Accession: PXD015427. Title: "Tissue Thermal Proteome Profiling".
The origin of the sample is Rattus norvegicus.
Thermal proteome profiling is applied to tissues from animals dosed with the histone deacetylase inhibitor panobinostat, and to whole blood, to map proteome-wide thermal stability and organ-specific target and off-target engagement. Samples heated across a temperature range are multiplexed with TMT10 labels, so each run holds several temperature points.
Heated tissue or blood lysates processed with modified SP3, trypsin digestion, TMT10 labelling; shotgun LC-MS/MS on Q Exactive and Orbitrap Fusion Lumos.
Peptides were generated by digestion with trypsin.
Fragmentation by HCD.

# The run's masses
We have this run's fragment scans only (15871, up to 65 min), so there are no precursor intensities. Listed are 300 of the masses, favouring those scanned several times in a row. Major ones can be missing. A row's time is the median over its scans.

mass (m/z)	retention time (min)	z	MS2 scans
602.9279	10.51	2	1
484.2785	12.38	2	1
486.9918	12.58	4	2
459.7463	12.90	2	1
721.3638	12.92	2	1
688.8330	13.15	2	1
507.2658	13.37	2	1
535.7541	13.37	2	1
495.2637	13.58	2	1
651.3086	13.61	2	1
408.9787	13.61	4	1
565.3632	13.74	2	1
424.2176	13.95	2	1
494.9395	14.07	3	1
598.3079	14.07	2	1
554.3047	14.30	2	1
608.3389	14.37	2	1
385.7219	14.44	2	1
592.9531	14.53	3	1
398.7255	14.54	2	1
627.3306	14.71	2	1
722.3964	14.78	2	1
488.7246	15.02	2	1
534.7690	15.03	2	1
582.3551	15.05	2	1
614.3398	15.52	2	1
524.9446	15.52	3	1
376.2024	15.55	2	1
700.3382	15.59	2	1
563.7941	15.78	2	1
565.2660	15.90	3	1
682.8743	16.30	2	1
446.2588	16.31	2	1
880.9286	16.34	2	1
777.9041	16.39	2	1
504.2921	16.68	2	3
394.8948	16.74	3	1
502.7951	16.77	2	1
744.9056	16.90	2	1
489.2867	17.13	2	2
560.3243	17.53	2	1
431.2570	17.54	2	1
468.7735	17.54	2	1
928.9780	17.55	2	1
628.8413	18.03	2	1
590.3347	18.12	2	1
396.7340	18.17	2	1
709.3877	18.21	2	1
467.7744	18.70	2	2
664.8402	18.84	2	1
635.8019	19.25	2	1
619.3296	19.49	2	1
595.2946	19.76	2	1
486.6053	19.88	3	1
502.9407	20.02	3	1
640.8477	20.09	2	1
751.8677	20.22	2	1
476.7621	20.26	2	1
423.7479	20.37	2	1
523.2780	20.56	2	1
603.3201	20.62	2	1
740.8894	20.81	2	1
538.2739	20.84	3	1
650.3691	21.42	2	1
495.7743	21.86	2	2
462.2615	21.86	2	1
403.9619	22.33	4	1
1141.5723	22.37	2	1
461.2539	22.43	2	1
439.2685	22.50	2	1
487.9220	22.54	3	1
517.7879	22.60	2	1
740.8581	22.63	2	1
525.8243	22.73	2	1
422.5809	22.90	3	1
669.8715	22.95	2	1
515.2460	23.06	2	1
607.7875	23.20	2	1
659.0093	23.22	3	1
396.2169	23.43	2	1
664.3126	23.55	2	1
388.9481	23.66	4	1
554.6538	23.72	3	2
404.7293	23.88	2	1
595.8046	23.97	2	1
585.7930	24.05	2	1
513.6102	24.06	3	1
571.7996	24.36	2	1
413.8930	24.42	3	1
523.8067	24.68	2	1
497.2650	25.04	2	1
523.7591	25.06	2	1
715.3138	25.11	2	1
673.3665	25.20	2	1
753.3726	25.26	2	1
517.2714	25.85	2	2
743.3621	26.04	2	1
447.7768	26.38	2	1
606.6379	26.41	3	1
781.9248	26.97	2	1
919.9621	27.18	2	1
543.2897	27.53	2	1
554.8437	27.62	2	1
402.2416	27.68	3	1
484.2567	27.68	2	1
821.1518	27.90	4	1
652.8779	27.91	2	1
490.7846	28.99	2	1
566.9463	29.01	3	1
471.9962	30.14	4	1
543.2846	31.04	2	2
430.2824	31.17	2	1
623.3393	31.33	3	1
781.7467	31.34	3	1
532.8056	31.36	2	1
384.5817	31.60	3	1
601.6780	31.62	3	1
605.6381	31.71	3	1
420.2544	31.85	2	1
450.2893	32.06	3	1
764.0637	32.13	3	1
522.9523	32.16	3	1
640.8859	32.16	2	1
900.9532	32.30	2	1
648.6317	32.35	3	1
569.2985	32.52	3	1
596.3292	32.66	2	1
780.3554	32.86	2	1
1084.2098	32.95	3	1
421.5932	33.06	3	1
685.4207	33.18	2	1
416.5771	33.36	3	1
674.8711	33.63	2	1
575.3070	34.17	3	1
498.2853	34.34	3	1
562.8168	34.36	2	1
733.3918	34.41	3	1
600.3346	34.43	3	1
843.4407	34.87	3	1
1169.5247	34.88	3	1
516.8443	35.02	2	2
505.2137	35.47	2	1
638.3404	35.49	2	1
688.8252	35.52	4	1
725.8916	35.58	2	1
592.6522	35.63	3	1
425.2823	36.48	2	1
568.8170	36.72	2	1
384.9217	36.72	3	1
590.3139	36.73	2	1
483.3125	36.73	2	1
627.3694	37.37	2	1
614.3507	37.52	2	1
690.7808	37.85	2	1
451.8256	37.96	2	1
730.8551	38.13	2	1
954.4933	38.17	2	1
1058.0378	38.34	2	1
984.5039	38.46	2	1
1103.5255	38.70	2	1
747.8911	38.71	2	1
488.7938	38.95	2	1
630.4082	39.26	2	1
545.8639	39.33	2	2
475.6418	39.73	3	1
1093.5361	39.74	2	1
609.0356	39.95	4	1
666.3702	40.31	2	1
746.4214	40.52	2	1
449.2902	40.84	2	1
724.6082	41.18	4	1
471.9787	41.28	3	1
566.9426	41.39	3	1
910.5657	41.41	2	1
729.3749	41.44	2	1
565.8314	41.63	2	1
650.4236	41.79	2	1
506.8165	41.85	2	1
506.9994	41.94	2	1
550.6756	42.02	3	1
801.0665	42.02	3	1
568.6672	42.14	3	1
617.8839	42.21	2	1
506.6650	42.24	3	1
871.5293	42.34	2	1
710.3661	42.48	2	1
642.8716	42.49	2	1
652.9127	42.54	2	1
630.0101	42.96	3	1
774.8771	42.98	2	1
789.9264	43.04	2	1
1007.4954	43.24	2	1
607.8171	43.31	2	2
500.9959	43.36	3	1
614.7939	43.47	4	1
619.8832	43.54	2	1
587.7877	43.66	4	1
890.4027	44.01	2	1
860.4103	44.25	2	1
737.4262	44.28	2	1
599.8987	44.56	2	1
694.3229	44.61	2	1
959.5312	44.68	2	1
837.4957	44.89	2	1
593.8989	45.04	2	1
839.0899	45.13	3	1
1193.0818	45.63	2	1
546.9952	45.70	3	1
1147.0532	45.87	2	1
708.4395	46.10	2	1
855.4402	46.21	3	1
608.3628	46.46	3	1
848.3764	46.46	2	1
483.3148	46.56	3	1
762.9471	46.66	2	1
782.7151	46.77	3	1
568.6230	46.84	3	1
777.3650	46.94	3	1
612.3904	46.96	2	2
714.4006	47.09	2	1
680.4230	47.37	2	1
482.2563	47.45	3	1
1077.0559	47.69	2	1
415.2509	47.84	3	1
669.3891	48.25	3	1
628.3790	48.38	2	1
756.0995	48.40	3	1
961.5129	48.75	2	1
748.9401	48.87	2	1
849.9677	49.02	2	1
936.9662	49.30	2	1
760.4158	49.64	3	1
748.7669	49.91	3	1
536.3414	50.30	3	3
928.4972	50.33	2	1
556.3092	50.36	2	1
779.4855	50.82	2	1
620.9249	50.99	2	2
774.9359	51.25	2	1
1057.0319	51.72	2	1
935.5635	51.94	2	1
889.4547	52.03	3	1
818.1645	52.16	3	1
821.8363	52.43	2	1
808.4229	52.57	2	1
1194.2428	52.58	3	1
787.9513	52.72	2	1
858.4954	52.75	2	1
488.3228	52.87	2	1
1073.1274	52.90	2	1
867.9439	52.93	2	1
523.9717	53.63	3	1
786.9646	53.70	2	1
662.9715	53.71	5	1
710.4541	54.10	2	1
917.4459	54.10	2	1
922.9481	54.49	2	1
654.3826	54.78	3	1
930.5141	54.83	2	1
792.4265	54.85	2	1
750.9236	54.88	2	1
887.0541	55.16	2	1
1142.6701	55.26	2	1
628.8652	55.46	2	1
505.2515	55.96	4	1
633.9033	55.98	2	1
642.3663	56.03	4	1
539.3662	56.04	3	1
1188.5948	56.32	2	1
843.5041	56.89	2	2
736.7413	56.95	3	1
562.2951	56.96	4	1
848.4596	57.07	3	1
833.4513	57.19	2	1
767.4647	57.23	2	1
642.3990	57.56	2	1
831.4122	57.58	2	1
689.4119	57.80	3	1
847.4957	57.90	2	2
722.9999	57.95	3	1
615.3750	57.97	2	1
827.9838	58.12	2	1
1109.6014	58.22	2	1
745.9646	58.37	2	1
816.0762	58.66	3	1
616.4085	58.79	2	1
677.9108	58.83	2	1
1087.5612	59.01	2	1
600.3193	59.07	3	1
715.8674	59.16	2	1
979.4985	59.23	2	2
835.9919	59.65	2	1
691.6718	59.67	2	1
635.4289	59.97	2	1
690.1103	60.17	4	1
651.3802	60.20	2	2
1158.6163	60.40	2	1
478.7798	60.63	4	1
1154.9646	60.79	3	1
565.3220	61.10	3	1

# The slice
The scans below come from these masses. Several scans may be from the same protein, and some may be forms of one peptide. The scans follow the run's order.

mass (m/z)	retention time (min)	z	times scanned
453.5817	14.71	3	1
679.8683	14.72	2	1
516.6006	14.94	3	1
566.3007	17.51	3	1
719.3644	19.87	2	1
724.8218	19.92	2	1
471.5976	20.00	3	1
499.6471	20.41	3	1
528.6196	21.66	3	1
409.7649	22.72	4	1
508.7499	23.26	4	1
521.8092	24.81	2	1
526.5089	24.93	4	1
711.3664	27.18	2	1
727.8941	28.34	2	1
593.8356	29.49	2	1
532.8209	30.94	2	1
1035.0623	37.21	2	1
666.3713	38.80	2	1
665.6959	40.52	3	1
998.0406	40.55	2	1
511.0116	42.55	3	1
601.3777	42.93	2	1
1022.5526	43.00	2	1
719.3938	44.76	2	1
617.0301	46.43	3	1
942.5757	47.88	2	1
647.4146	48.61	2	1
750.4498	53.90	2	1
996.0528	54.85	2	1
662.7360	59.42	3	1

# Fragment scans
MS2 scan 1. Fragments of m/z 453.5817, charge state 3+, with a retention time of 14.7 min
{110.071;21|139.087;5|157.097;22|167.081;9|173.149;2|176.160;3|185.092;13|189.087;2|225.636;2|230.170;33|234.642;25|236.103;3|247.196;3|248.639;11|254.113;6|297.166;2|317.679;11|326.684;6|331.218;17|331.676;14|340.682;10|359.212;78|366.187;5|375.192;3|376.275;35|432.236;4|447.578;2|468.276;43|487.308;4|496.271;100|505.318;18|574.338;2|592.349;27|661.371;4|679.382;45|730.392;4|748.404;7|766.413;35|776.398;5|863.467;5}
Ions assigned:
  376.275 y1 +K(+229.16)
  505.318 y2 +E
  592.349 y3 +S
  679.382 y4 +S
  766.413 y5 +S
  863.467 y6 +P
  432.236 y6^2
  359.212 b1 +(+229.16)-E
  496.271 b2 +H
  248.639 b2^2
  297.166 b3^2 +P
  340.682 b4^2 +S
  487.308 y2-H2O
  574.338 y3-H2O
  661.371 y4-H2O
  748.404 y5-H2O
  331.676 b4-H2O^2
  375.192 b5-H2O^2
  331.218 a1
  468.276 a2
  447.578 precursor-H2O^3
  157.097 int PS-CO
  167.081 int PS-H2O
  185.092 int PS
  110.071 imm(H)
  230.170 cleaved tag
ID: (+229.16)-EHPSSSEK(+229.16)
Confidence in the match: 0.99

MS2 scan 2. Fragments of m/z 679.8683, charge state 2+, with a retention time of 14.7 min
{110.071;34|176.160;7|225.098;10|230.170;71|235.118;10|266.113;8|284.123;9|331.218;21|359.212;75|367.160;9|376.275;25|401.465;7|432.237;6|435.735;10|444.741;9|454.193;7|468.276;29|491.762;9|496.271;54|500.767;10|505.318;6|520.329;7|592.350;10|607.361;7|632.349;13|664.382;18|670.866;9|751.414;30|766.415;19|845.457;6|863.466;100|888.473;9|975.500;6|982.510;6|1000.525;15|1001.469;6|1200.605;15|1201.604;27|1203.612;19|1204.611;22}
Same neutral mass as scan 1, at another charge and at about the same time. Recurring here: that scan's b1, b2, y1, y2, y3, y5, y6 and y6^2.
Ions assigned:
  376.275 y1 +K(+229.16)
  505.318 y2 +E
  592.350 y3 +S
  766.415 y5 +SS
  863.466 y6 +P
  432.237 y6^2
  1000.525 y7 +H
  500.767 y7^2
  359.212 b1 +(+229.16)-E
  496.271 b2 +H
  845.457 y6-H2O
  982.510 y7-H2O
  491.762 y7-H2O^2
  331.218 a1
  468.276 a2
  670.866 precursor-H2O^2
  235.118 int HP
  110.071 imm(H)
  230.170 cleaved tag
ID: (+229.16)-EHPSSSEK(+229.16)
Confidence in the match: 0.99

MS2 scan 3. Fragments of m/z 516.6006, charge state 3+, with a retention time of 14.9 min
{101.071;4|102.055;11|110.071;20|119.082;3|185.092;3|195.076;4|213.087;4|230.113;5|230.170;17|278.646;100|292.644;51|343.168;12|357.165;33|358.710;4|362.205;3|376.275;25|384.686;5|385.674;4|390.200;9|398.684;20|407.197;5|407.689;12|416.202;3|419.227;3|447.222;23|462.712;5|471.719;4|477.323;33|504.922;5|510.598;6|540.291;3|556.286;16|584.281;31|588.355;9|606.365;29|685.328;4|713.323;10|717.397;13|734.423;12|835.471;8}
Ions assigned:
  376.275 y1 +K(+229.16)
  477.323 y2 +T
  606.365 y3 +E
  734.423 y4 +Q
  835.471 y5 +T
  390.200 b1 +(+229.16)-C(+57.02)
  447.222 b2 +G
  584.281 b3 +H
  292.644 b3^2
  713.323 b4 +E
  357.165 b4^2
  407.689 b5^2 +T
  471.719 b6^2 +Q
  588.355 y3-H2O
  717.397 y4-NH3
  358.710 y4-H2O^2
  398.684 b5-H2O^2
  462.712 b6-H2O^2
  362.205 a1
  419.227 a2
  556.286 a3
  685.328 a4
  510.598 precursor-H2O^3
  230.113 int TQ
  101.071 imm(Q)
  102.055 imm(E)
  110.071 imm(H)
  230.170 cleaved tag
ID: (+229.16)-C(+57.02)GHETQETK(+229.16)
Confidence in the match: 0.99

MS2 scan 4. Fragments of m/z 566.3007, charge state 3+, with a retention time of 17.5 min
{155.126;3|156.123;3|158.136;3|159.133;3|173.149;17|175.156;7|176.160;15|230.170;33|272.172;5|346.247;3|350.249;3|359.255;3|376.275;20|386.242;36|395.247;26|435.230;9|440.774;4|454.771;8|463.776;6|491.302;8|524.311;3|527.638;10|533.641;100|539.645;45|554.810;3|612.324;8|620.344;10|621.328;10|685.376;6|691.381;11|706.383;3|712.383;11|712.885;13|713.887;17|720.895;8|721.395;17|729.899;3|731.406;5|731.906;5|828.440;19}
Ions assigned:
  376.275 y1 +K(+229.16)
  491.302 y2 +D
  620.344 y3 +E
  691.381 y4 +A
  828.440 y5 +H
  435.230 b3^2 +(+229.16)-S(+79.97)K(+229.16)D
  386.242 b3-H3PO4^2
  454.771 b4-H3PO4^2
  554.810 b6-H3PO4^2
  612.324 b7-H3PO4^2
  533.641 precursor-H3PO4^3
  230.170 cleaved tag
ID: (+229.16)-S(+79.97)K(+229.16)DHAEDK(+229.16)
Confidence in the match: 0.98

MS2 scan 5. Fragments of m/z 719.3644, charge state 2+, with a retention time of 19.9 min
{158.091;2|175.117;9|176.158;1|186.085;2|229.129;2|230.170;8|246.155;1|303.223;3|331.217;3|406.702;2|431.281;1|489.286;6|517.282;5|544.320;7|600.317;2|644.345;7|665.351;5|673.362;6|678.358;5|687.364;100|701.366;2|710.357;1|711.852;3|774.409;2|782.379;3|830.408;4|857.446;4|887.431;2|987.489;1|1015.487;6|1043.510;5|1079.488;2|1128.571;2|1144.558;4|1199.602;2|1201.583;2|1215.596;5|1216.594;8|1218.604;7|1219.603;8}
Ions assigned:
  175.117 y1 +R
  246.155 y2 +A
  544.320 y5 +GQI
  673.362 y6 +E
  774.409 y7 +T
  331.217 b1 +(+229.16)-T
  517.282 b3 +GE
  1079.488 b8
  158.091 y1-NH3
  229.129 y2-NH3
  857.446 y8-CH4SO
  1043.510 y10-CH4SO
  600.317 b4-CH4SO
  701.366 b5-CH4SO
  830.408 b6-CH4SO
  887.431 b7-CH4SO
  1015.487 b8-CH4SO
  1128.571 b9-CH4SO
  1199.602 b10-CH4SO
  303.223 a1
  489.286 a3
  687.364 precursor-CH4SO^2
  710.357 precursor-H2O^2
  230.170 cleaved tag
ID: (+229.16)-TGEM(+15.99)TEGQIAR
Confidence in the match: 0.99

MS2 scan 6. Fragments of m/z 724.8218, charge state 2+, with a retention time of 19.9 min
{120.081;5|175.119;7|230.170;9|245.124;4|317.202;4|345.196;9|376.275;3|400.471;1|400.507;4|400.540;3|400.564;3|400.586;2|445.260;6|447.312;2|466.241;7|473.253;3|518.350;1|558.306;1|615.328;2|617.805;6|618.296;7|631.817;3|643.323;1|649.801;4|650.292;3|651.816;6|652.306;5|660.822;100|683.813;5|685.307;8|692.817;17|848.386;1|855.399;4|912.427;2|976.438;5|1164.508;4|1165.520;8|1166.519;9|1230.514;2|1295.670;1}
Ions assigned:
  175.119 y1 +R
  466.241 y4 +GFS
  345.196 b1 +(+229.16)-D
  473.253 b2 +Q
  245.124 y2-NH3
  643.323 b4-CH4SO
  317.202 a1
  445.260 a2
  692.817 precursor-CH4SO^2
  120.081 imm(F)
  230.170 cleaved tag
ID: (+229.16)-DQM(+15.99)SM(+15.99)EGFSR
Confidence in the match: 0.90

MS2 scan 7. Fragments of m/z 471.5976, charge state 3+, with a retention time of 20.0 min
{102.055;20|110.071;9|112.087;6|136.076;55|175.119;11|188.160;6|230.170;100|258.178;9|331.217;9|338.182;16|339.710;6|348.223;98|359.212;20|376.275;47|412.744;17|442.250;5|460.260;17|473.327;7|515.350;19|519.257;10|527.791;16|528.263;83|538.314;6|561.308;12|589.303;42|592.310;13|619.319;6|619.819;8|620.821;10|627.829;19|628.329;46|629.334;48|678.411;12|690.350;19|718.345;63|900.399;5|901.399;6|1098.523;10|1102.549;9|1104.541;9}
Ions assigned:
  376.275 y1 +K(+229.16)
  348.223 y3^2 +YR
  412.744 y4^2 +E
  527.791 y6^2 +TE
  359.212 b1 +(+229.16)-E
  460.260 b2 +T
  589.303 b3 +E
  718.345 b4 +E
  519.257 b6^2 +YR
  515.350 y2-NH3
  258.178 y2-NH3^2
  678.411 y3-NH3
  339.710 y3-NH3^2
  442.250 b2-H2O
  331.217 a1
  561.308 a3
  690.350 a4
  102.055 imm(E)
  112.087 imm(R-NH3)
  136.076 imm(Y)
  230.170 cleaved tag
ID: (+229.16)-ETEEYRK(+229.16)
Confidence in the match: 0.99

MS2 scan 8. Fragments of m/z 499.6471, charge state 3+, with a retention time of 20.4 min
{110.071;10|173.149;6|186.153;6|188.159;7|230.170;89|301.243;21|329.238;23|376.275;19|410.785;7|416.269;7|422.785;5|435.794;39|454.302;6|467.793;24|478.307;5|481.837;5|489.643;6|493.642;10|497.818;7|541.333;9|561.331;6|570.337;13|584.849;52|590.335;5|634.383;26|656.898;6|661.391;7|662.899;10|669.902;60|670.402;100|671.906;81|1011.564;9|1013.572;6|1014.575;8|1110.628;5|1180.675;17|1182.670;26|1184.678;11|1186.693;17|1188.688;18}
Ions assigned:
  376.275 y1 +K(+229.16)
  410.785 y3^2 +SK(+229.16)
  454.302 y4^2 +S
  497.818 y5^2 +S
  541.333 y6^2 +S
  584.849 y7^2 +S
  329.238 b1 +(+229.16)-V
  416.269 b2 +S
  590.335 b4 +SS
  561.331 b7^2 +SSK(+229.16)
  301.243 a1
  493.642 precursor-H2O^3
  230.170 cleaved tag
ID: (+229.16)-VSSSSSK(+229.16)K(+229.16)
Confidence in the match: 0.99

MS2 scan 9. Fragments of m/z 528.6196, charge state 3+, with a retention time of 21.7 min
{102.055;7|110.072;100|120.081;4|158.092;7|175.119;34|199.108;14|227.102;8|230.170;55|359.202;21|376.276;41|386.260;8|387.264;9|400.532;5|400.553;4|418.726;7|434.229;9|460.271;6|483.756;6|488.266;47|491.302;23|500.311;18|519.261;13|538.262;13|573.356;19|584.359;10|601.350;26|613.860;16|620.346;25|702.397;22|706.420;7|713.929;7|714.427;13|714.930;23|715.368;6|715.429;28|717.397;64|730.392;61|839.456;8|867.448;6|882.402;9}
Ions assigned:
  376.276 y1 +K(+229.16)
  491.302 y2 +D
  620.346 y3 +E
  717.397 y4 +P
  359.202 y4^2
  488.266 b3 +(+229.16)-SGN
  601.350 b4 +I
  730.392 b5 +E
  867.448 b6 +H
  434.229 b6^2
  418.726 y5-H2O^2
  460.271 a3
  573.356 a4
  702.397 a5
  839.456 a6
  199.108 int PE-CO
  227.102 int PE
  102.055 imm(E)
  110.072 imm(H)
  230.170 cleaved tag
ID: (+229.16)-SGNIEHPEDK(+229.16)
Confidence in the match: 0.99

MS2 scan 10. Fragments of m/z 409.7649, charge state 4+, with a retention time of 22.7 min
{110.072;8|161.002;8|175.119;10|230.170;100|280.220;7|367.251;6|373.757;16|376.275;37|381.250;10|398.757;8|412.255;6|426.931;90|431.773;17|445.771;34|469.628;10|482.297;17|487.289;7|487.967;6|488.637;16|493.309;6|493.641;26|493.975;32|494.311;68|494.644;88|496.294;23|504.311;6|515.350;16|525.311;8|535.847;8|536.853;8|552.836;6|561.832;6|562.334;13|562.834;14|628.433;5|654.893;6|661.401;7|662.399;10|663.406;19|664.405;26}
Ions assigned:
  376.275 y1 +K(+229.16)
  373.757 y4^2 +TLR
  525.311 y7^2 +SSE
  381.250 b3^2 +(+229.16)-K(+229.16)SS
  445.771 b4^2 +E
  496.294 b5^2 +T
  552.836 b6^2 +L
  515.350 y2-NH3
  628.433 y3-NH3
  487.289 b5-H2O^2
  230.170 cleaved tag
ID: (+229.16)-K(+229.16)SSETLRK(+229.16)
Confidence in the match: 0.99

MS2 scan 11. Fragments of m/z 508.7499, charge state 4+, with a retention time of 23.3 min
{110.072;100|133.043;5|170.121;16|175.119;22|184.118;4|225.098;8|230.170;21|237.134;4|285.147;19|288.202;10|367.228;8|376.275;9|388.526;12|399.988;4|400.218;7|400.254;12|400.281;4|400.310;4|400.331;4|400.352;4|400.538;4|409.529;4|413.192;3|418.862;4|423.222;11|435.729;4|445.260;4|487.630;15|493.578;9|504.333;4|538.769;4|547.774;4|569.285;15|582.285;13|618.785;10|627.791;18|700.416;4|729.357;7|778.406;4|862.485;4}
Ions assigned:
  778.406 y7
  367.228 b1 +(+229.16)-H
  184.118 b1^2
  569.285 b3 +SD
  285.147 b3^2
  435.729 b6^2 +ITS
  547.774 b8^2 +HS
  627.791 b9^2 +C(+57.02)
  418.862 b9^3
  538.769 b8-H2O^2
  618.785 b9-H2O^2
  225.098 int SH
  237.134 int HV
  423.222 int PPVE
  110.072 imm(H)
  133.043 imm(C(cam))
  230.170 cleaved tag
ID: (+229.16)-HSDITSHSC(+57.02)PPVEHVT
Confidence in the match: 0.55
Other candidates: anything else (prob. 0.45)

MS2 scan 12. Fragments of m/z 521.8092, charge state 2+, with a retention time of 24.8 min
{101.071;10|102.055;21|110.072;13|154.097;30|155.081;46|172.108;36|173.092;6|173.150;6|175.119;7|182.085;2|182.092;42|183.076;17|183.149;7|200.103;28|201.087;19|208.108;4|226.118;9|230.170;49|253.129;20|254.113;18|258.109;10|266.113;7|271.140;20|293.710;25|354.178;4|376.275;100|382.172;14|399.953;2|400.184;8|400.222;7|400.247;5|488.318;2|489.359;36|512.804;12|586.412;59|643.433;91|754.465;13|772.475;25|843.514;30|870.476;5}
Ions assigned:
  376.275 y1 +K(+229.16)
  489.359 y2 +L
  586.412 y3 +P
  643.433 y4 +G
  772.475 y5 +E
  843.514 y6 +A
  200.103 b2 +QA
  271.140 b3 +A
  400.184 b4 +E
  754.465 y5-H2O
  182.092 b2-H2O
  183.076 b2-NH3
  253.129 b3-H2O
  254.113 b3-NH3
  382.172 b4-H2O
  101.071 a1
  172.108 a2
  512.804 precursor-H2O^2
  155.081 int GP
  173.092 int AE-CO
  201.087 int AE
  258.109 int AEG
  102.055 imm(E)
  230.170 cleaved tag
ID: QAAEGPLK(+229.16)
Confidence in the match: 0.99

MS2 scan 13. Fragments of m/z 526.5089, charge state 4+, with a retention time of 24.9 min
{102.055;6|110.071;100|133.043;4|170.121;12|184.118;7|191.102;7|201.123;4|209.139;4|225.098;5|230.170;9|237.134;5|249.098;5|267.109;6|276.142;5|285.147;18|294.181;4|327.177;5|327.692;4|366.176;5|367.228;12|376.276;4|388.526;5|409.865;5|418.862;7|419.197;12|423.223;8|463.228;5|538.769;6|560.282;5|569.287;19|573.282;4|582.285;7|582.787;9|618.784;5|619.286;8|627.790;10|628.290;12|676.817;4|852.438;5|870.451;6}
Ions assigned:
  191.102 y2 +TA
  367.228 b1 +(+229.16)-H
  184.118 b1^2
  569.287 b3 +SD
  285.147 b3^2
  870.451 b6 +ITS
  627.790 b9^2 +HSC(+57.02)
  418.862 b9^3
  276.142 b3-H2O^2
  852.438 b6-H2O
  538.769 b8-H2O^2
  618.784 b9-H2O^2
  201.123 int VT
  209.139 int HV-CO
  225.098 int SH
  237.134 int HV
  249.098 int EH-H2O
  267.109 int EH
  294.181 int PPV
  366.176 int VEH
  423.223 int PPVE
  463.228 int PVEH
  560.282 int PPVEH
  102.055 imm(E)
  110.071 imm(H)
  133.043 imm(C(cam))
  230.170 cleaved tag
  628.290 b9^2 M+1
ID: (+229.16)-HSDITSHSC(+57.02)PPVEHVTA
Confidence in the match: 0.90

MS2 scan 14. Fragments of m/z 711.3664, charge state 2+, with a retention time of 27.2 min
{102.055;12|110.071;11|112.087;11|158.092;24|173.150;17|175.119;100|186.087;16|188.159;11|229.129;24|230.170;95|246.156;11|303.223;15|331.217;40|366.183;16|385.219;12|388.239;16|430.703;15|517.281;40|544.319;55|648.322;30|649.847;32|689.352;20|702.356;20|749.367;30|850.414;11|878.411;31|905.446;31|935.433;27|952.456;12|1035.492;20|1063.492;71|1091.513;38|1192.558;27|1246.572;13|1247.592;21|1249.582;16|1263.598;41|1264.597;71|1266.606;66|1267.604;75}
Compared with scan 5, this peptide measures about 16.00 Da lighter. Shared peaks include scan 5's b1, b3, y1, y2 and y5. Shifted by that mass: that scan's b8 to 1063.492.
Ions assigned:
  175.119 y1 +R
  246.156 y2 +A
  544.319 y5 +GQI
  905.446 y8 +MTE
  1091.513 y10 +GE
  331.217 b1 +(+229.16)-T
  388.239 b2 +G
  517.281 b3 +E
  648.322 b4 +M
  749.367 b5 +T
  878.411 b6 +E
  935.433 b7 +G
  1063.492 b8 +Q
  158.092 y1-NH3
  229.129 y2-NH3
  303.223 a1
  850.414 a6
  1035.492 a8
  702.356 precursor-H2O^2
  186.087 int GQ
  102.055 imm(E)
  112.087 imm(R-NH3)
  230.170 cleaved tag
ID: (+229.16)-TGEMTEGQIAR
Confidence in the match: 0.99

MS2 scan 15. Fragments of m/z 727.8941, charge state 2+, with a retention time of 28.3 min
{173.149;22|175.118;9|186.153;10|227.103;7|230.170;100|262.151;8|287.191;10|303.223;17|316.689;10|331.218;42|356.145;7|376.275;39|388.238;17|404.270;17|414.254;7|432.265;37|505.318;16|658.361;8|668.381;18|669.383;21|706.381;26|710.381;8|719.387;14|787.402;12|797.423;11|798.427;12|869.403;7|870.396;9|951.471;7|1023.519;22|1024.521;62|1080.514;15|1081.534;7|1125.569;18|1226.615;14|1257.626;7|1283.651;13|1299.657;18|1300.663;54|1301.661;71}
Ions assigned:
  376.275 y1 +K(+229.16)
  505.318 y2 +E
  668.381 y3 +Y
  797.423 y4 +E
  1023.519 y6 +PE
  331.218 b1 +(+229.16)-T
  432.265 b2 +T
  658.361 b4 +PE
  787.402 b5 +E
  414.254 b2-H2O
  303.223 a1
  404.270 a2
  356.145 int PEE
  230.170 cleaved tag
ID: (+229.16)-TTPEEYEK(+229.16)
Confidence in the match: 0.99

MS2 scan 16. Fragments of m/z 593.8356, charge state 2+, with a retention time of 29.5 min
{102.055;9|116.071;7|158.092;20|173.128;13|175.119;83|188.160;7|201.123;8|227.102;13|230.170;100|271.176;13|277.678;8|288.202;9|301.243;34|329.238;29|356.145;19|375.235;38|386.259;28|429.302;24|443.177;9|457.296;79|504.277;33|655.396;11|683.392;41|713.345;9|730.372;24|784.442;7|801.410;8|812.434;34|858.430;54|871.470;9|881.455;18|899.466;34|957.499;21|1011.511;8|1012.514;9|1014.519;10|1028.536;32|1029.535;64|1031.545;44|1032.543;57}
Ions assigned:
  175.119 y1 +R
  288.202 y2 +I
  375.235 y3 +S
  504.277 y4 +E
  730.372 y6 +PE
  801.410 y7 +A
  858.430 y8 +G
  329.238 b1 +(+229.16)-V
  386.259 b2 +G
  457.296 b3 +A
  683.392 b5 +PE
  812.434 b6 +E
  899.466 b7 +S
  158.092 y1-NH3
  271.176 y2-NH3
  713.345 y6-NH3
  881.455 b7-H2O
  301.243 a1
  429.302 a3
  655.396 a5
  784.442 a6
  871.470 a7
  173.128 int SI-CO
  201.123 int SI
  227.102 int PE
  356.145 int PEE
  443.177 int PEES
  102.055 imm(E)
  230.170 cleaved tag
ID: (+229.16)-VGAPEESIR
Confidence in the match: 0.99

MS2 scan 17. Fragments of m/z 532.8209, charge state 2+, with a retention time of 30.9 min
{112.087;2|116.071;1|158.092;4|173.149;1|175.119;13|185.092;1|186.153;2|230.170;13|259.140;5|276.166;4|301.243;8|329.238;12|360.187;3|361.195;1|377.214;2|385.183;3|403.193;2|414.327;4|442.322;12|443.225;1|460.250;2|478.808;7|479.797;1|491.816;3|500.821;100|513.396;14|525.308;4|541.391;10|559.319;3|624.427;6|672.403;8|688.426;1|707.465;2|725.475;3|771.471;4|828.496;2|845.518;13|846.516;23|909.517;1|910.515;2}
Ions assigned:
  175.119 y1 +R
  276.166 y2 +T
  377.214 y3 +T
  329.238 b1 +(+229.16)-V
  442.322 b2 +I
  541.391 b3 +V
  688.426 b4 +M(+15.99)
  158.092 y1-NH3
  259.140 y2-NH3
  360.187 y3-NH3
  460.250 y4-CH4SO
  559.319 y5-CH4SO
  672.403 y6-CH4SO
  624.427 b4-CH4SO
  725.475 b5-CH4SO
  301.243 a1
  414.327 a2
  513.396 a3
  500.821 precursor-CH4SO^2
  112.087 imm(R-NH3)
  230.170 cleaved tag
ID: (+229.16)-VIVM(+15.99)TTR
Confidence in the match: 0.99

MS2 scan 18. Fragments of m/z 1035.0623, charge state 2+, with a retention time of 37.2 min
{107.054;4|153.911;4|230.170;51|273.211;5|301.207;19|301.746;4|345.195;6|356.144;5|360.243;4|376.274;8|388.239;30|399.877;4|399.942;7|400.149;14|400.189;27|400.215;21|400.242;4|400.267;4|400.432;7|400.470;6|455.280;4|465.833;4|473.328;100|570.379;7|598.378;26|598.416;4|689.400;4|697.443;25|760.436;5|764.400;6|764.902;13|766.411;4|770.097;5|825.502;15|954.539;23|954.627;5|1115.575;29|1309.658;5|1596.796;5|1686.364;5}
Ions assigned:
  376.274 y1 +K(+229.16)
  473.328 y2 +P
  689.400 y4 +SE
  760.436 y5 +A
  1115.575 y8 +PEE
  301.207 b1 +(+229.16)-A
  388.239 b2 +S
  598.378 b4 +PI
  697.443 b5 +V
  825.502 b6 +Q
  954.539 b7 +E
  1596.796 b13
  273.211 a1
  360.243 a2
  570.379 a4
  356.144 int EPE
  230.170 cleaved tag
ID: (+229.16)-ASPIVQEPEEASEPK(+229.16)
Confidence in the match: 0.99

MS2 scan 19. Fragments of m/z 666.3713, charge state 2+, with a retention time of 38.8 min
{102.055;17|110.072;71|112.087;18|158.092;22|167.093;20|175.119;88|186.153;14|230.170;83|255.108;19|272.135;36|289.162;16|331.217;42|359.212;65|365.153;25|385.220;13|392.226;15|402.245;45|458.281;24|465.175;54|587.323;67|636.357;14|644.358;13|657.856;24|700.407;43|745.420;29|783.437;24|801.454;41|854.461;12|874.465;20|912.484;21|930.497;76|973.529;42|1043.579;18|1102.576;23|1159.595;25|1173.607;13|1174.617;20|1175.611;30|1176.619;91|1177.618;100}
Ions assigned:
  175.119 y1 +R
  289.162 y2 +N
  402.245 y3 +I
  745.420 y6 +LTE
  874.465 y7 +E
  973.529 y8 +V
  359.212 b1 +(+229.16)-E
  458.281 b2 +V
  587.323 b3 +E
  700.407 b4 +L
  801.454 b5 +T
  930.497 b6 +E
  1043.579 b7 +I
  158.092 y1-NH3
  272.135 y2-NH3
  385.220 y3-NH3
  783.437 b5-H2O
  912.484 b6-H2O
  331.217 a1
  657.856 precursor-NH3^2
  102.055 imm(E)
  112.087 imm(R-NH3)
  230.170 cleaved tag
ID: (+229.16)-EVELTEINR
Confidence in the match: 0.99

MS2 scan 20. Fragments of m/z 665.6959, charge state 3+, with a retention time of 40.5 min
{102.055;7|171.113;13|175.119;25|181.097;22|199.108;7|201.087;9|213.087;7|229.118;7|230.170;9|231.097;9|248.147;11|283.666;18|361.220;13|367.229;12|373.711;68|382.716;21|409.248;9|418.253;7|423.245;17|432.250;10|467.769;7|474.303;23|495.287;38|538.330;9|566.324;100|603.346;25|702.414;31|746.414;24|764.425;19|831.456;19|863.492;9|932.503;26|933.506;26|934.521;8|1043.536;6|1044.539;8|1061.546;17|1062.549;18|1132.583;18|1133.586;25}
Ions assigned:
  175.119 y1 +R
  361.220 y3 +SV
  474.303 y4 +L
  603.346 y5 +E
  702.414 y6 +V
  831.456 y7 +E
  932.503 y8 +T
  1061.546 y9 +E
  1132.583 y10 +A
  367.229 b1 +(+229.16)-H
  495.287 b3 +GA
  248.147 b3^2
  566.324 b4 +A
  283.666 b4^2
  764.425 b6 +PT
  382.716 b6^2
  863.492 b7 +V
  432.250 b7^2
  934.521 b8 +A
  467.769 b8^2
  1043.536 y9-H2O
  746.414 b6-H2O
  373.711 b6-H2O^2
  423.245 b7-H2O^2
  538.330 a4
  171.113 int VA
  181.097 int PT-H2O
  199.108 int PT
  201.087 int AE
  213.087 int ET-H2O
  229.118 int EV
  231.097 int ET
  102.055 imm(E)
  230.170 cleaved tag
  933.506 y8 M+1
  1044.539 y9-H2O M+1
  1062.549 y9 M+1
  1133.586 y10 M+1
ID: (+229.16)-HGAAPTVAETEVELSVR
Confidence in the match: 0.99

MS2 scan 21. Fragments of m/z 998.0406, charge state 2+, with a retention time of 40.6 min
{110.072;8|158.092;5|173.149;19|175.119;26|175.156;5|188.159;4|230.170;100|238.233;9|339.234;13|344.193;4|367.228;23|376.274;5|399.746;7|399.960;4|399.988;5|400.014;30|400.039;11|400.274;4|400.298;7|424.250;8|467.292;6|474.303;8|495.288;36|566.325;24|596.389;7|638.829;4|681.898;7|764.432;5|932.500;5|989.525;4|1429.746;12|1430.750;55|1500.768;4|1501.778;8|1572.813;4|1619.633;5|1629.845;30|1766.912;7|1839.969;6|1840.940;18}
Same neutral mass as scan 20, at another charge and at about the same time. Shared peaks include that scan's b1, b3, b4, b6, y1, y4 and y8.
Ions assigned:
  175.119 y1 +R
  474.303 y4 +LSV
  932.500 y8
  1429.746 y13
  1500.768 y14 +A
  367.228 b1 +(+229.16)-H
  424.250 b2 +G
  495.288 b3 +A
  566.325 b4 +A
  764.432 b6 +PT
  158.092 y1-NH3
  344.193 y3-NH3
  339.234 a1
  467.292 a3
  989.525 precursor-NH3^2
  110.072 imm(H)
  230.170 cleaved tag
  1501.778 y14 M+1
ID: (+229.16)-HGAAPTVAETEVELSVR
Confidence in the match: 0.99

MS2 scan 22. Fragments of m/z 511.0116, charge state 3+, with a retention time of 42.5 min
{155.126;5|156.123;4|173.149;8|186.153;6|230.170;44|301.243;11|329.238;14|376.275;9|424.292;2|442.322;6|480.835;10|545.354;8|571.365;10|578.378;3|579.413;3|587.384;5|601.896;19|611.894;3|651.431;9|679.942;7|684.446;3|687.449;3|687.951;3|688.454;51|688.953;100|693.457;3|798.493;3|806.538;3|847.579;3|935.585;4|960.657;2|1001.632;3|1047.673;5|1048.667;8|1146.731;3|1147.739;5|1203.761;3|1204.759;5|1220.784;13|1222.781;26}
Ions assigned:
  376.275 y1 +K(+229.16)
  847.579 y3 +NK(+229.16)
  424.292 y3^2
  960.657 y4 +L
  480.835 y4^2
  545.354 y5^2 +E
  601.896 y6^2 +L
  329.238 b1 +(+229.16)-V
  442.322 b2 +L
  571.365 b3 +E
  684.446 b4 +L
  798.493 b5 +N
  578.378 b6^2 +K(+229.16)
  301.243 a1
  230.170 cleaved tag
ID: (+229.16)-VLELNK(+229.16)K(+229.16)
Confidence in the match: 0.99

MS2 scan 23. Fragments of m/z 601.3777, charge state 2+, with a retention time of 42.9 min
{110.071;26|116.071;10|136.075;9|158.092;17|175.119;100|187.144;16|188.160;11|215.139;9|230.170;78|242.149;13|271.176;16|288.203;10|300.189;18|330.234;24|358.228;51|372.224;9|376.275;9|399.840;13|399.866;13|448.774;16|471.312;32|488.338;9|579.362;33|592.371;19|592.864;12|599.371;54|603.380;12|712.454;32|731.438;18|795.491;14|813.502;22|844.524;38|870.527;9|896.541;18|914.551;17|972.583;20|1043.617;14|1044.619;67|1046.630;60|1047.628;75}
Ions assigned:
  175.119 y1 +R
  288.203 y2 +I
  603.380 y5 +LTT
  731.438 y6 +Q
  844.524 y7 +L
  358.228 b1 +(+229.16)-Q
  471.312 b2 +L
  599.371 b3 +Q
  712.454 b4 +L
  813.502 b5 +T
  914.551 b6 +T
  158.092 y1-NH3
  271.176 y2-NH3
  372.224 y3-NH3
  795.491 b5-H2O
  896.541 b6-H2O
  330.234 a1
  592.371 precursor-H2O^2
  592.864 precursor-NH3^2
  187.144 int LT-CO
  215.139 int LT
  242.149 int LQ
  230.170 cleaved tag
ID: (+229.16)-QLQLTTIR
Confidence in the match: 0.99

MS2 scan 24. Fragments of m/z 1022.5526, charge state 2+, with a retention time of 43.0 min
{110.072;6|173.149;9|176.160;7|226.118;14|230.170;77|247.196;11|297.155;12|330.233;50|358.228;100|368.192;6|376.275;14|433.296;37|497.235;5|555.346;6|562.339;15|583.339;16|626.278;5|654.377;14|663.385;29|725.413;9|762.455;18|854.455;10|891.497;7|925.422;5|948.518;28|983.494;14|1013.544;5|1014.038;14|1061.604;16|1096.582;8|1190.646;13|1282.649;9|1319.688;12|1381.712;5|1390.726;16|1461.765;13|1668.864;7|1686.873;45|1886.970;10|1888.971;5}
Ions assigned:
  376.275 y1 +K(+229.16)
  433.296 y2 +G
  562.339 y3 +E
  663.385 y4 +T
  762.455 y5 +V
  891.497 y6 +E
  948.518 y7 +G
  1061.604 y8 +L
  1190.646 y9 +E
  1319.688 y10 +E
  1390.726 y11 +A
  1461.765 y12 +A
  1686.873 y14 +PQ
  358.228 b1 +(+229.16)-Q
  583.339 b3 +PQ
  654.377 b4 +A
  725.413 b5 +A
  854.455 b6 +E
  983.494 b7 +E
  1096.582 b8 +L
  1282.649 b10 +GE
  1381.712 b11 +V
  1668.864 y14-H2O
  330.233 a1
  555.346 a3
  1013.544 precursor-H2O^2
  1014.038 precursor-NH3^2
  226.118 int PQ
  297.155 int PQA
  368.192 int PQAA
  497.235 int PQAAE
  626.278 int PQAAEE
  230.170 cleaved tag
ID: (+229.16)-QPQAAEELGEVTEGK(+229.16)
Confidence in the match: 0.99

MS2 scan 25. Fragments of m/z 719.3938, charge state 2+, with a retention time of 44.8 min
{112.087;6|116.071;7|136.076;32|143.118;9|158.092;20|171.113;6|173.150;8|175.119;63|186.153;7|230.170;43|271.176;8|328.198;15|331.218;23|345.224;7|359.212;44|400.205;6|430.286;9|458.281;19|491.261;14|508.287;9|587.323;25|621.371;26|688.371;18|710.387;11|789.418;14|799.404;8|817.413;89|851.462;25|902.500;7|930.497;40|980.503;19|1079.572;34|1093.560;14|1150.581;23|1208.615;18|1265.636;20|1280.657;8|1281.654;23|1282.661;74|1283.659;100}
Ions assigned:
  175.119 y1 +R
  345.224 y3 +GL
  508.287 y4 +Y
  621.371 y5 +I
  851.462 y7 +TE
  980.503 y8 +E
  1079.572 y9 +V
  359.212 b1 +(+229.16)-E
  458.281 b2 +V
  587.323 b3 +E
  688.371 b4 +T
  817.413 b5 +E
  930.497 b6 +I
  1093.560 b7 +Y
  1150.581 b8 +G
  158.092 y1-NH3
  271.176 y2-NH3
  328.198 y3-NH3
  491.261 y4-NH3
  799.404 b5-H2O
  331.218 a1
  430.286 a2
  789.418 a5
  902.500 a6
  710.387 precursor-H2O^2
  143.118 int GL-CO
  171.113 int GL
  112.087 imm(R-NH3)
  136.076 imm(Y)
  230.170 cleaved tag
ID: (+229.16)-EVETEIYGLR
Confidence in the match: 0.99

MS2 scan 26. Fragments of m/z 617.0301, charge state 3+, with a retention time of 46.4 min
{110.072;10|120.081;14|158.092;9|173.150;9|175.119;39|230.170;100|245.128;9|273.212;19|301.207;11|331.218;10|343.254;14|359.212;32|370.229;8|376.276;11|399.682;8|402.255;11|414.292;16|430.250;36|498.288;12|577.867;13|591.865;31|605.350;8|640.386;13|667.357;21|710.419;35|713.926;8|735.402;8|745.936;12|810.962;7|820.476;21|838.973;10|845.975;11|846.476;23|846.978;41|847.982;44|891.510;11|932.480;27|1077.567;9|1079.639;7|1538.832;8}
Ions assigned:
  175.119 y1 +R
  667.357 y5
  605.350 y8^2 +QGK(+229.16)
  710.419 y10^2 +PL
  745.936 y11^2 +A
  359.212 b1 +(+229.16)-E
  430.250 b2 +A
  640.386 b4 +PL
  591.865 b7^2 +QGK(+229.16)
  713.926 b9^2 +PF
  158.092 y1-NH3
  331.218 a1
  402.255 a2
  120.081 imm(F)
  230.170 cleaved tag
ID: (+229.16)-EAPLQGK(+229.16)PFFTR
Confidence in the match: 0.99

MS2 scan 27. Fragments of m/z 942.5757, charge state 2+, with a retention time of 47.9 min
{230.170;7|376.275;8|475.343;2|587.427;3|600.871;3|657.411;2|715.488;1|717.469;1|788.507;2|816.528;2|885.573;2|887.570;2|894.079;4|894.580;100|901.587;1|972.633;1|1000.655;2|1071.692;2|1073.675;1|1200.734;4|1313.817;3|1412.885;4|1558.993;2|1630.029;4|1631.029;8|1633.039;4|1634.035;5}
Ions assigned: nothing assigned
ID: none found

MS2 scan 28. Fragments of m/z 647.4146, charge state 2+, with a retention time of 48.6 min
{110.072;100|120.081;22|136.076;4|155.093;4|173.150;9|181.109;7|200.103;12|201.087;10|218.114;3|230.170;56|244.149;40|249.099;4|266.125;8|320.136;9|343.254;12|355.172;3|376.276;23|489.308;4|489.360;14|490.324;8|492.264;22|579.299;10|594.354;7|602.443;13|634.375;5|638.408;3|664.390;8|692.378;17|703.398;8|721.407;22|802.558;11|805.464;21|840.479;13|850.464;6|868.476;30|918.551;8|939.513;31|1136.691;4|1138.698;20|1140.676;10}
Ions assigned:
  376.276 y1 +K(+229.16)
  489.360 y2 +L
  602.443 y3 +L
  802.558 y5 +SL
  492.264 b2 +(+229.16)-FD
  579.299 b3 +S
  692.378 b4 +L
  805.464 b5 +L
  918.551 b6 +L
  664.390 a4
  638.408 precursor-H2O^2
  120.081 imm(F)
  230.170 cleaved tag
ID: (+229.16)-FDSLLLK(+229.16)
Confidence in the match: 0.99

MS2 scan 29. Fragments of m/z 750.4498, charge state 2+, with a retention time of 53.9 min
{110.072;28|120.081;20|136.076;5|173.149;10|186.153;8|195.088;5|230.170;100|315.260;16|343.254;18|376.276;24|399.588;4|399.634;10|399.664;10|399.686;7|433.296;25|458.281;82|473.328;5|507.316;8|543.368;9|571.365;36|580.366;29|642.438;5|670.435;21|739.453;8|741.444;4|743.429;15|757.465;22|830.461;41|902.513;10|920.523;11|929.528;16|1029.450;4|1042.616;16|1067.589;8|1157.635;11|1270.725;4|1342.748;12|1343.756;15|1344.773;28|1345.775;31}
Ions assigned:
  376.276 y1 +K(+229.16)
  433.296 y2 +G
  580.366 y3 +F
  743.429 y4 +Y
  830.461 y5 +S
  929.528 y6 +V
  1042.616 y7 +L
  1157.635 y8 +D
  343.254 b1 +(+229.16)-L
  458.281 b2 +D
  571.365 b3 +L
  670.435 b4 +V
  757.465 b5 +S
  920.523 b6 +Y
  1067.589 b7 +F
  739.453 b5-H2O
  902.513 b6-H2O
  315.260 a1
  543.368 a3
  642.438 a4
  741.444 precursor-H2O^2
  120.081 imm(F)
  136.076 imm(Y)
  230.170 cleaved tag
ID: (+229.16)-LDLVSYFGK(+229.16)
Confidence in the match: 0.99

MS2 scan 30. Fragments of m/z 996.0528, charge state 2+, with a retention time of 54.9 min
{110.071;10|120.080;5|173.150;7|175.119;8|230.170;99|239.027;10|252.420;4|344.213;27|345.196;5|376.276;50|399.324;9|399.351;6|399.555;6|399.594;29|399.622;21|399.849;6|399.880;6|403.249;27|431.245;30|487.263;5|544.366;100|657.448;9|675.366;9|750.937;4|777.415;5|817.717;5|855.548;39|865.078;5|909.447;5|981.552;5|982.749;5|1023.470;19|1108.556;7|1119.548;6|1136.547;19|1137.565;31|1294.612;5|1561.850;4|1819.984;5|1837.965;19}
Ions assigned:
  376.276 y1 +K(+229.16)
  544.366 y3 +PA
  657.448 y4 +L
  855.548 y6 +PT
  344.213 b1 +(+229.16)-N
  431.245 b2 +S
  675.366 b4 +PF
  1023.470 b7 +TC(+57.02)S
  403.249 a2
  120.080 imm(F)
  230.170 cleaved tag
ID: (+229.16)-NSPFTC(+57.02)SLPTLPAK(+229.16)
Confidence in the match: 0.99

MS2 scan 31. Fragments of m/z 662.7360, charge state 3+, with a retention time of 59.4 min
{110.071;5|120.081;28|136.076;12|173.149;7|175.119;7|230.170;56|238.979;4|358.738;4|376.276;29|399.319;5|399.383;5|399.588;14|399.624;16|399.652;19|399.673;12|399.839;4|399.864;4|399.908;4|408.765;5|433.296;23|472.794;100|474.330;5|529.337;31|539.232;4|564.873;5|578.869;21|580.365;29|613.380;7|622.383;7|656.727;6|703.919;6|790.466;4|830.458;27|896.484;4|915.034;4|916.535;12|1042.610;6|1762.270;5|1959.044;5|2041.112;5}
Compared with scan 29, the neutral mass is about 486.30 Da heavier. Recurring here: that scan's y1, y2, y3, y5 and y7.
Ions assigned:
  376.276 y1 +K(+229.16)
  433.296 y2 +G
  580.365 y3 +F
  830.458 y5 +SY
  1042.610 y7 +LV
  358.738 b2^2 +(+229.16)-EK(+229.16)
  472.794 b4^2 +LD
  529.337 b5^2 +L
  578.869 b6^2 +V
  622.383 b7^2 +S
  703.919 b8^2 +Y
  613.380 b7-H2O^2
  656.727 precursor-H2O^3
  120.081 imm(F)
  136.076 imm(Y)
  230.170 cleaved tag
ID: (+229.16)-EK(+229.16)LDLVSYFGK(+229.16)
Confidence in the match: 0.99

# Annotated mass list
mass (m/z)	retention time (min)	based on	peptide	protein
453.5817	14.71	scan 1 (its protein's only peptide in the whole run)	(+229.16)-EHPSSSEK(+229.16)	Dido1 (rests on one peptide)
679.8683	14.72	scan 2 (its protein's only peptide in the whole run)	(+229.16)-EHPSSSEK(+229.16)	Dido1 (rests on one peptide)
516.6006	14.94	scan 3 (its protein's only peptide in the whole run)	(+229.16)-C(+57.02)GHETQETK(+229.16)	Zfp330 (rests on one peptide)
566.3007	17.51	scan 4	(+229.16)-S(+79.97)K(+229.16)DHAEDK(+229.16)	Srsf4
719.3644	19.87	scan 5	(+229.16)-TGEM(+15.99)TEGQIAR	Apobr
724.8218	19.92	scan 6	(+229.16)-DQM(+15.99)SM(+15.99)EGFSR	Plcb3
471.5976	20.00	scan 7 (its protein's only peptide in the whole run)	(+229.16)-ETEEYRK(+229.16)	Dcaf1 (rests on one peptide)
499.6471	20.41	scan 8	(+229.16)-VSSSSSK(+229.16)K(+229.16)	Srsf4
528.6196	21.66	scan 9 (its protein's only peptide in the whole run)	(+229.16)-SGNIEHPEDK(+229.16)	Mgat4b (rests on one peptide)
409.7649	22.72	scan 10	(+229.16)-K(+229.16)SSETLRK(+229.16)	Cnp
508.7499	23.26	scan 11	(+229.16)-HSDITSHSC(+57.02)PPVEHVT (uncertain)	Gas6, if the peptide is right
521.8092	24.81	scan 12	QAAEGPLK(+229.16)	Gapdh
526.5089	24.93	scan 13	(+229.16)-HSDITSHSC(+57.02)PPVEHVTA	Gas6
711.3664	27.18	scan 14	(+229.16)-TGEMTEGQIAR	Apobr
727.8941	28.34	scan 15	(+229.16)-TTPEEYEK(+229.16)	Nmral1
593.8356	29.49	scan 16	(+229.16)-VGAPEESIR	Apobr
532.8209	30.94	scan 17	(+229.16)-VIVM(+15.99)TTR	Ptpn6 (or a close relative)
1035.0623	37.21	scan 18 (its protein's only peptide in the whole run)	(+229.16)-ASPIVQEPEEASEPK(+229.16)	Ank2 (rests on one peptide)
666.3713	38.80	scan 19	(+229.16)-EVELTEINR	Plcb3
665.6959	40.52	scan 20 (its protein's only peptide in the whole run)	(+229.16)-HGAAPTVAETEVELSVR	Aldh16a1 (rests on one peptide)
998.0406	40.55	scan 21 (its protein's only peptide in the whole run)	(+229.16)-HGAAPTVAETEVELSVR	Aldh16a1 (rests on one peptide)
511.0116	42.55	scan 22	(+229.16)-VLELNK(+229.16)K(+229.16)	Ptpn6
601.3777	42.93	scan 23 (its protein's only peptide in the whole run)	(+229.16)-QLQLTTIR	Pgap1 (rests on one peptide)
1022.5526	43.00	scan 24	(+229.16)-QPQAAEELGEVTEGK(+229.16)	Apobr
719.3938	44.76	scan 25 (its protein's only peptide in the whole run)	(+229.16)-EVETEIYGLR	Riox2 (rests on one peptide)
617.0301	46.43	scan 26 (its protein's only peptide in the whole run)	(+229.16)-EAPLQGK(+229.16)PFFTR	Magi1 (rests on one peptide)
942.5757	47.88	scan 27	no label	-
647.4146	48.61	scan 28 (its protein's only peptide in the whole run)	(+229.16)-FDSLLLK(+229.16)	Zgpat (rests on one peptide)
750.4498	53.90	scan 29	(+229.16)-LDLVSYFGK(+229.16)	Cnp
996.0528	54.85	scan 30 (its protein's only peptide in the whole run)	(+229.16)-NSPFTC(+57.02)SLPTLPAK(+229.16)	Ncf4 (rests on one peptide)
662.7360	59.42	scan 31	(+229.16)-EK(+229.16)LDLVSYFGK(+229.16)	Cnp

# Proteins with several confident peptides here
- Scans 4 and 8: 2 peptides of Serine and arginine rich splicing factor 4 (Srsf4, G3V798). These scans cover residues 270-277 and 383-390 of its 488 residues.
- Scans 5, 14, 16 and 24: 3 peptides of Apolipoprotein B receptor (Apobr, A0A0G2K7M4). These scans cover residues 86-100, 121-129 and 392-402 of its 1016 residues.
- Scans 6 and 19: 2 peptides of 1-phosphatidylinositol 4,5-bisphosphate phosphodiesterase beta-3 (Plcb3, Q99JE6). These scans cover residues 287-296 and 1118-1126 of its 1234 residues.
- Scans 10, 29 and 31: 3 peptides of 2',3'-cyclic-nucleotide 3'-phosphodiesterase (Cnp, P13233). These scans cover residues 196-203 and 233-243 of its 420 residues.
- Scans 17 and 22: 2 peptides of Tyrosine-protein phosphatase non-receptor type 6 (Ptpn6, P81718). These scans cover residues 229-235 and 348-354 of its 613 residues. 1 of the peptides could also come from a close relative.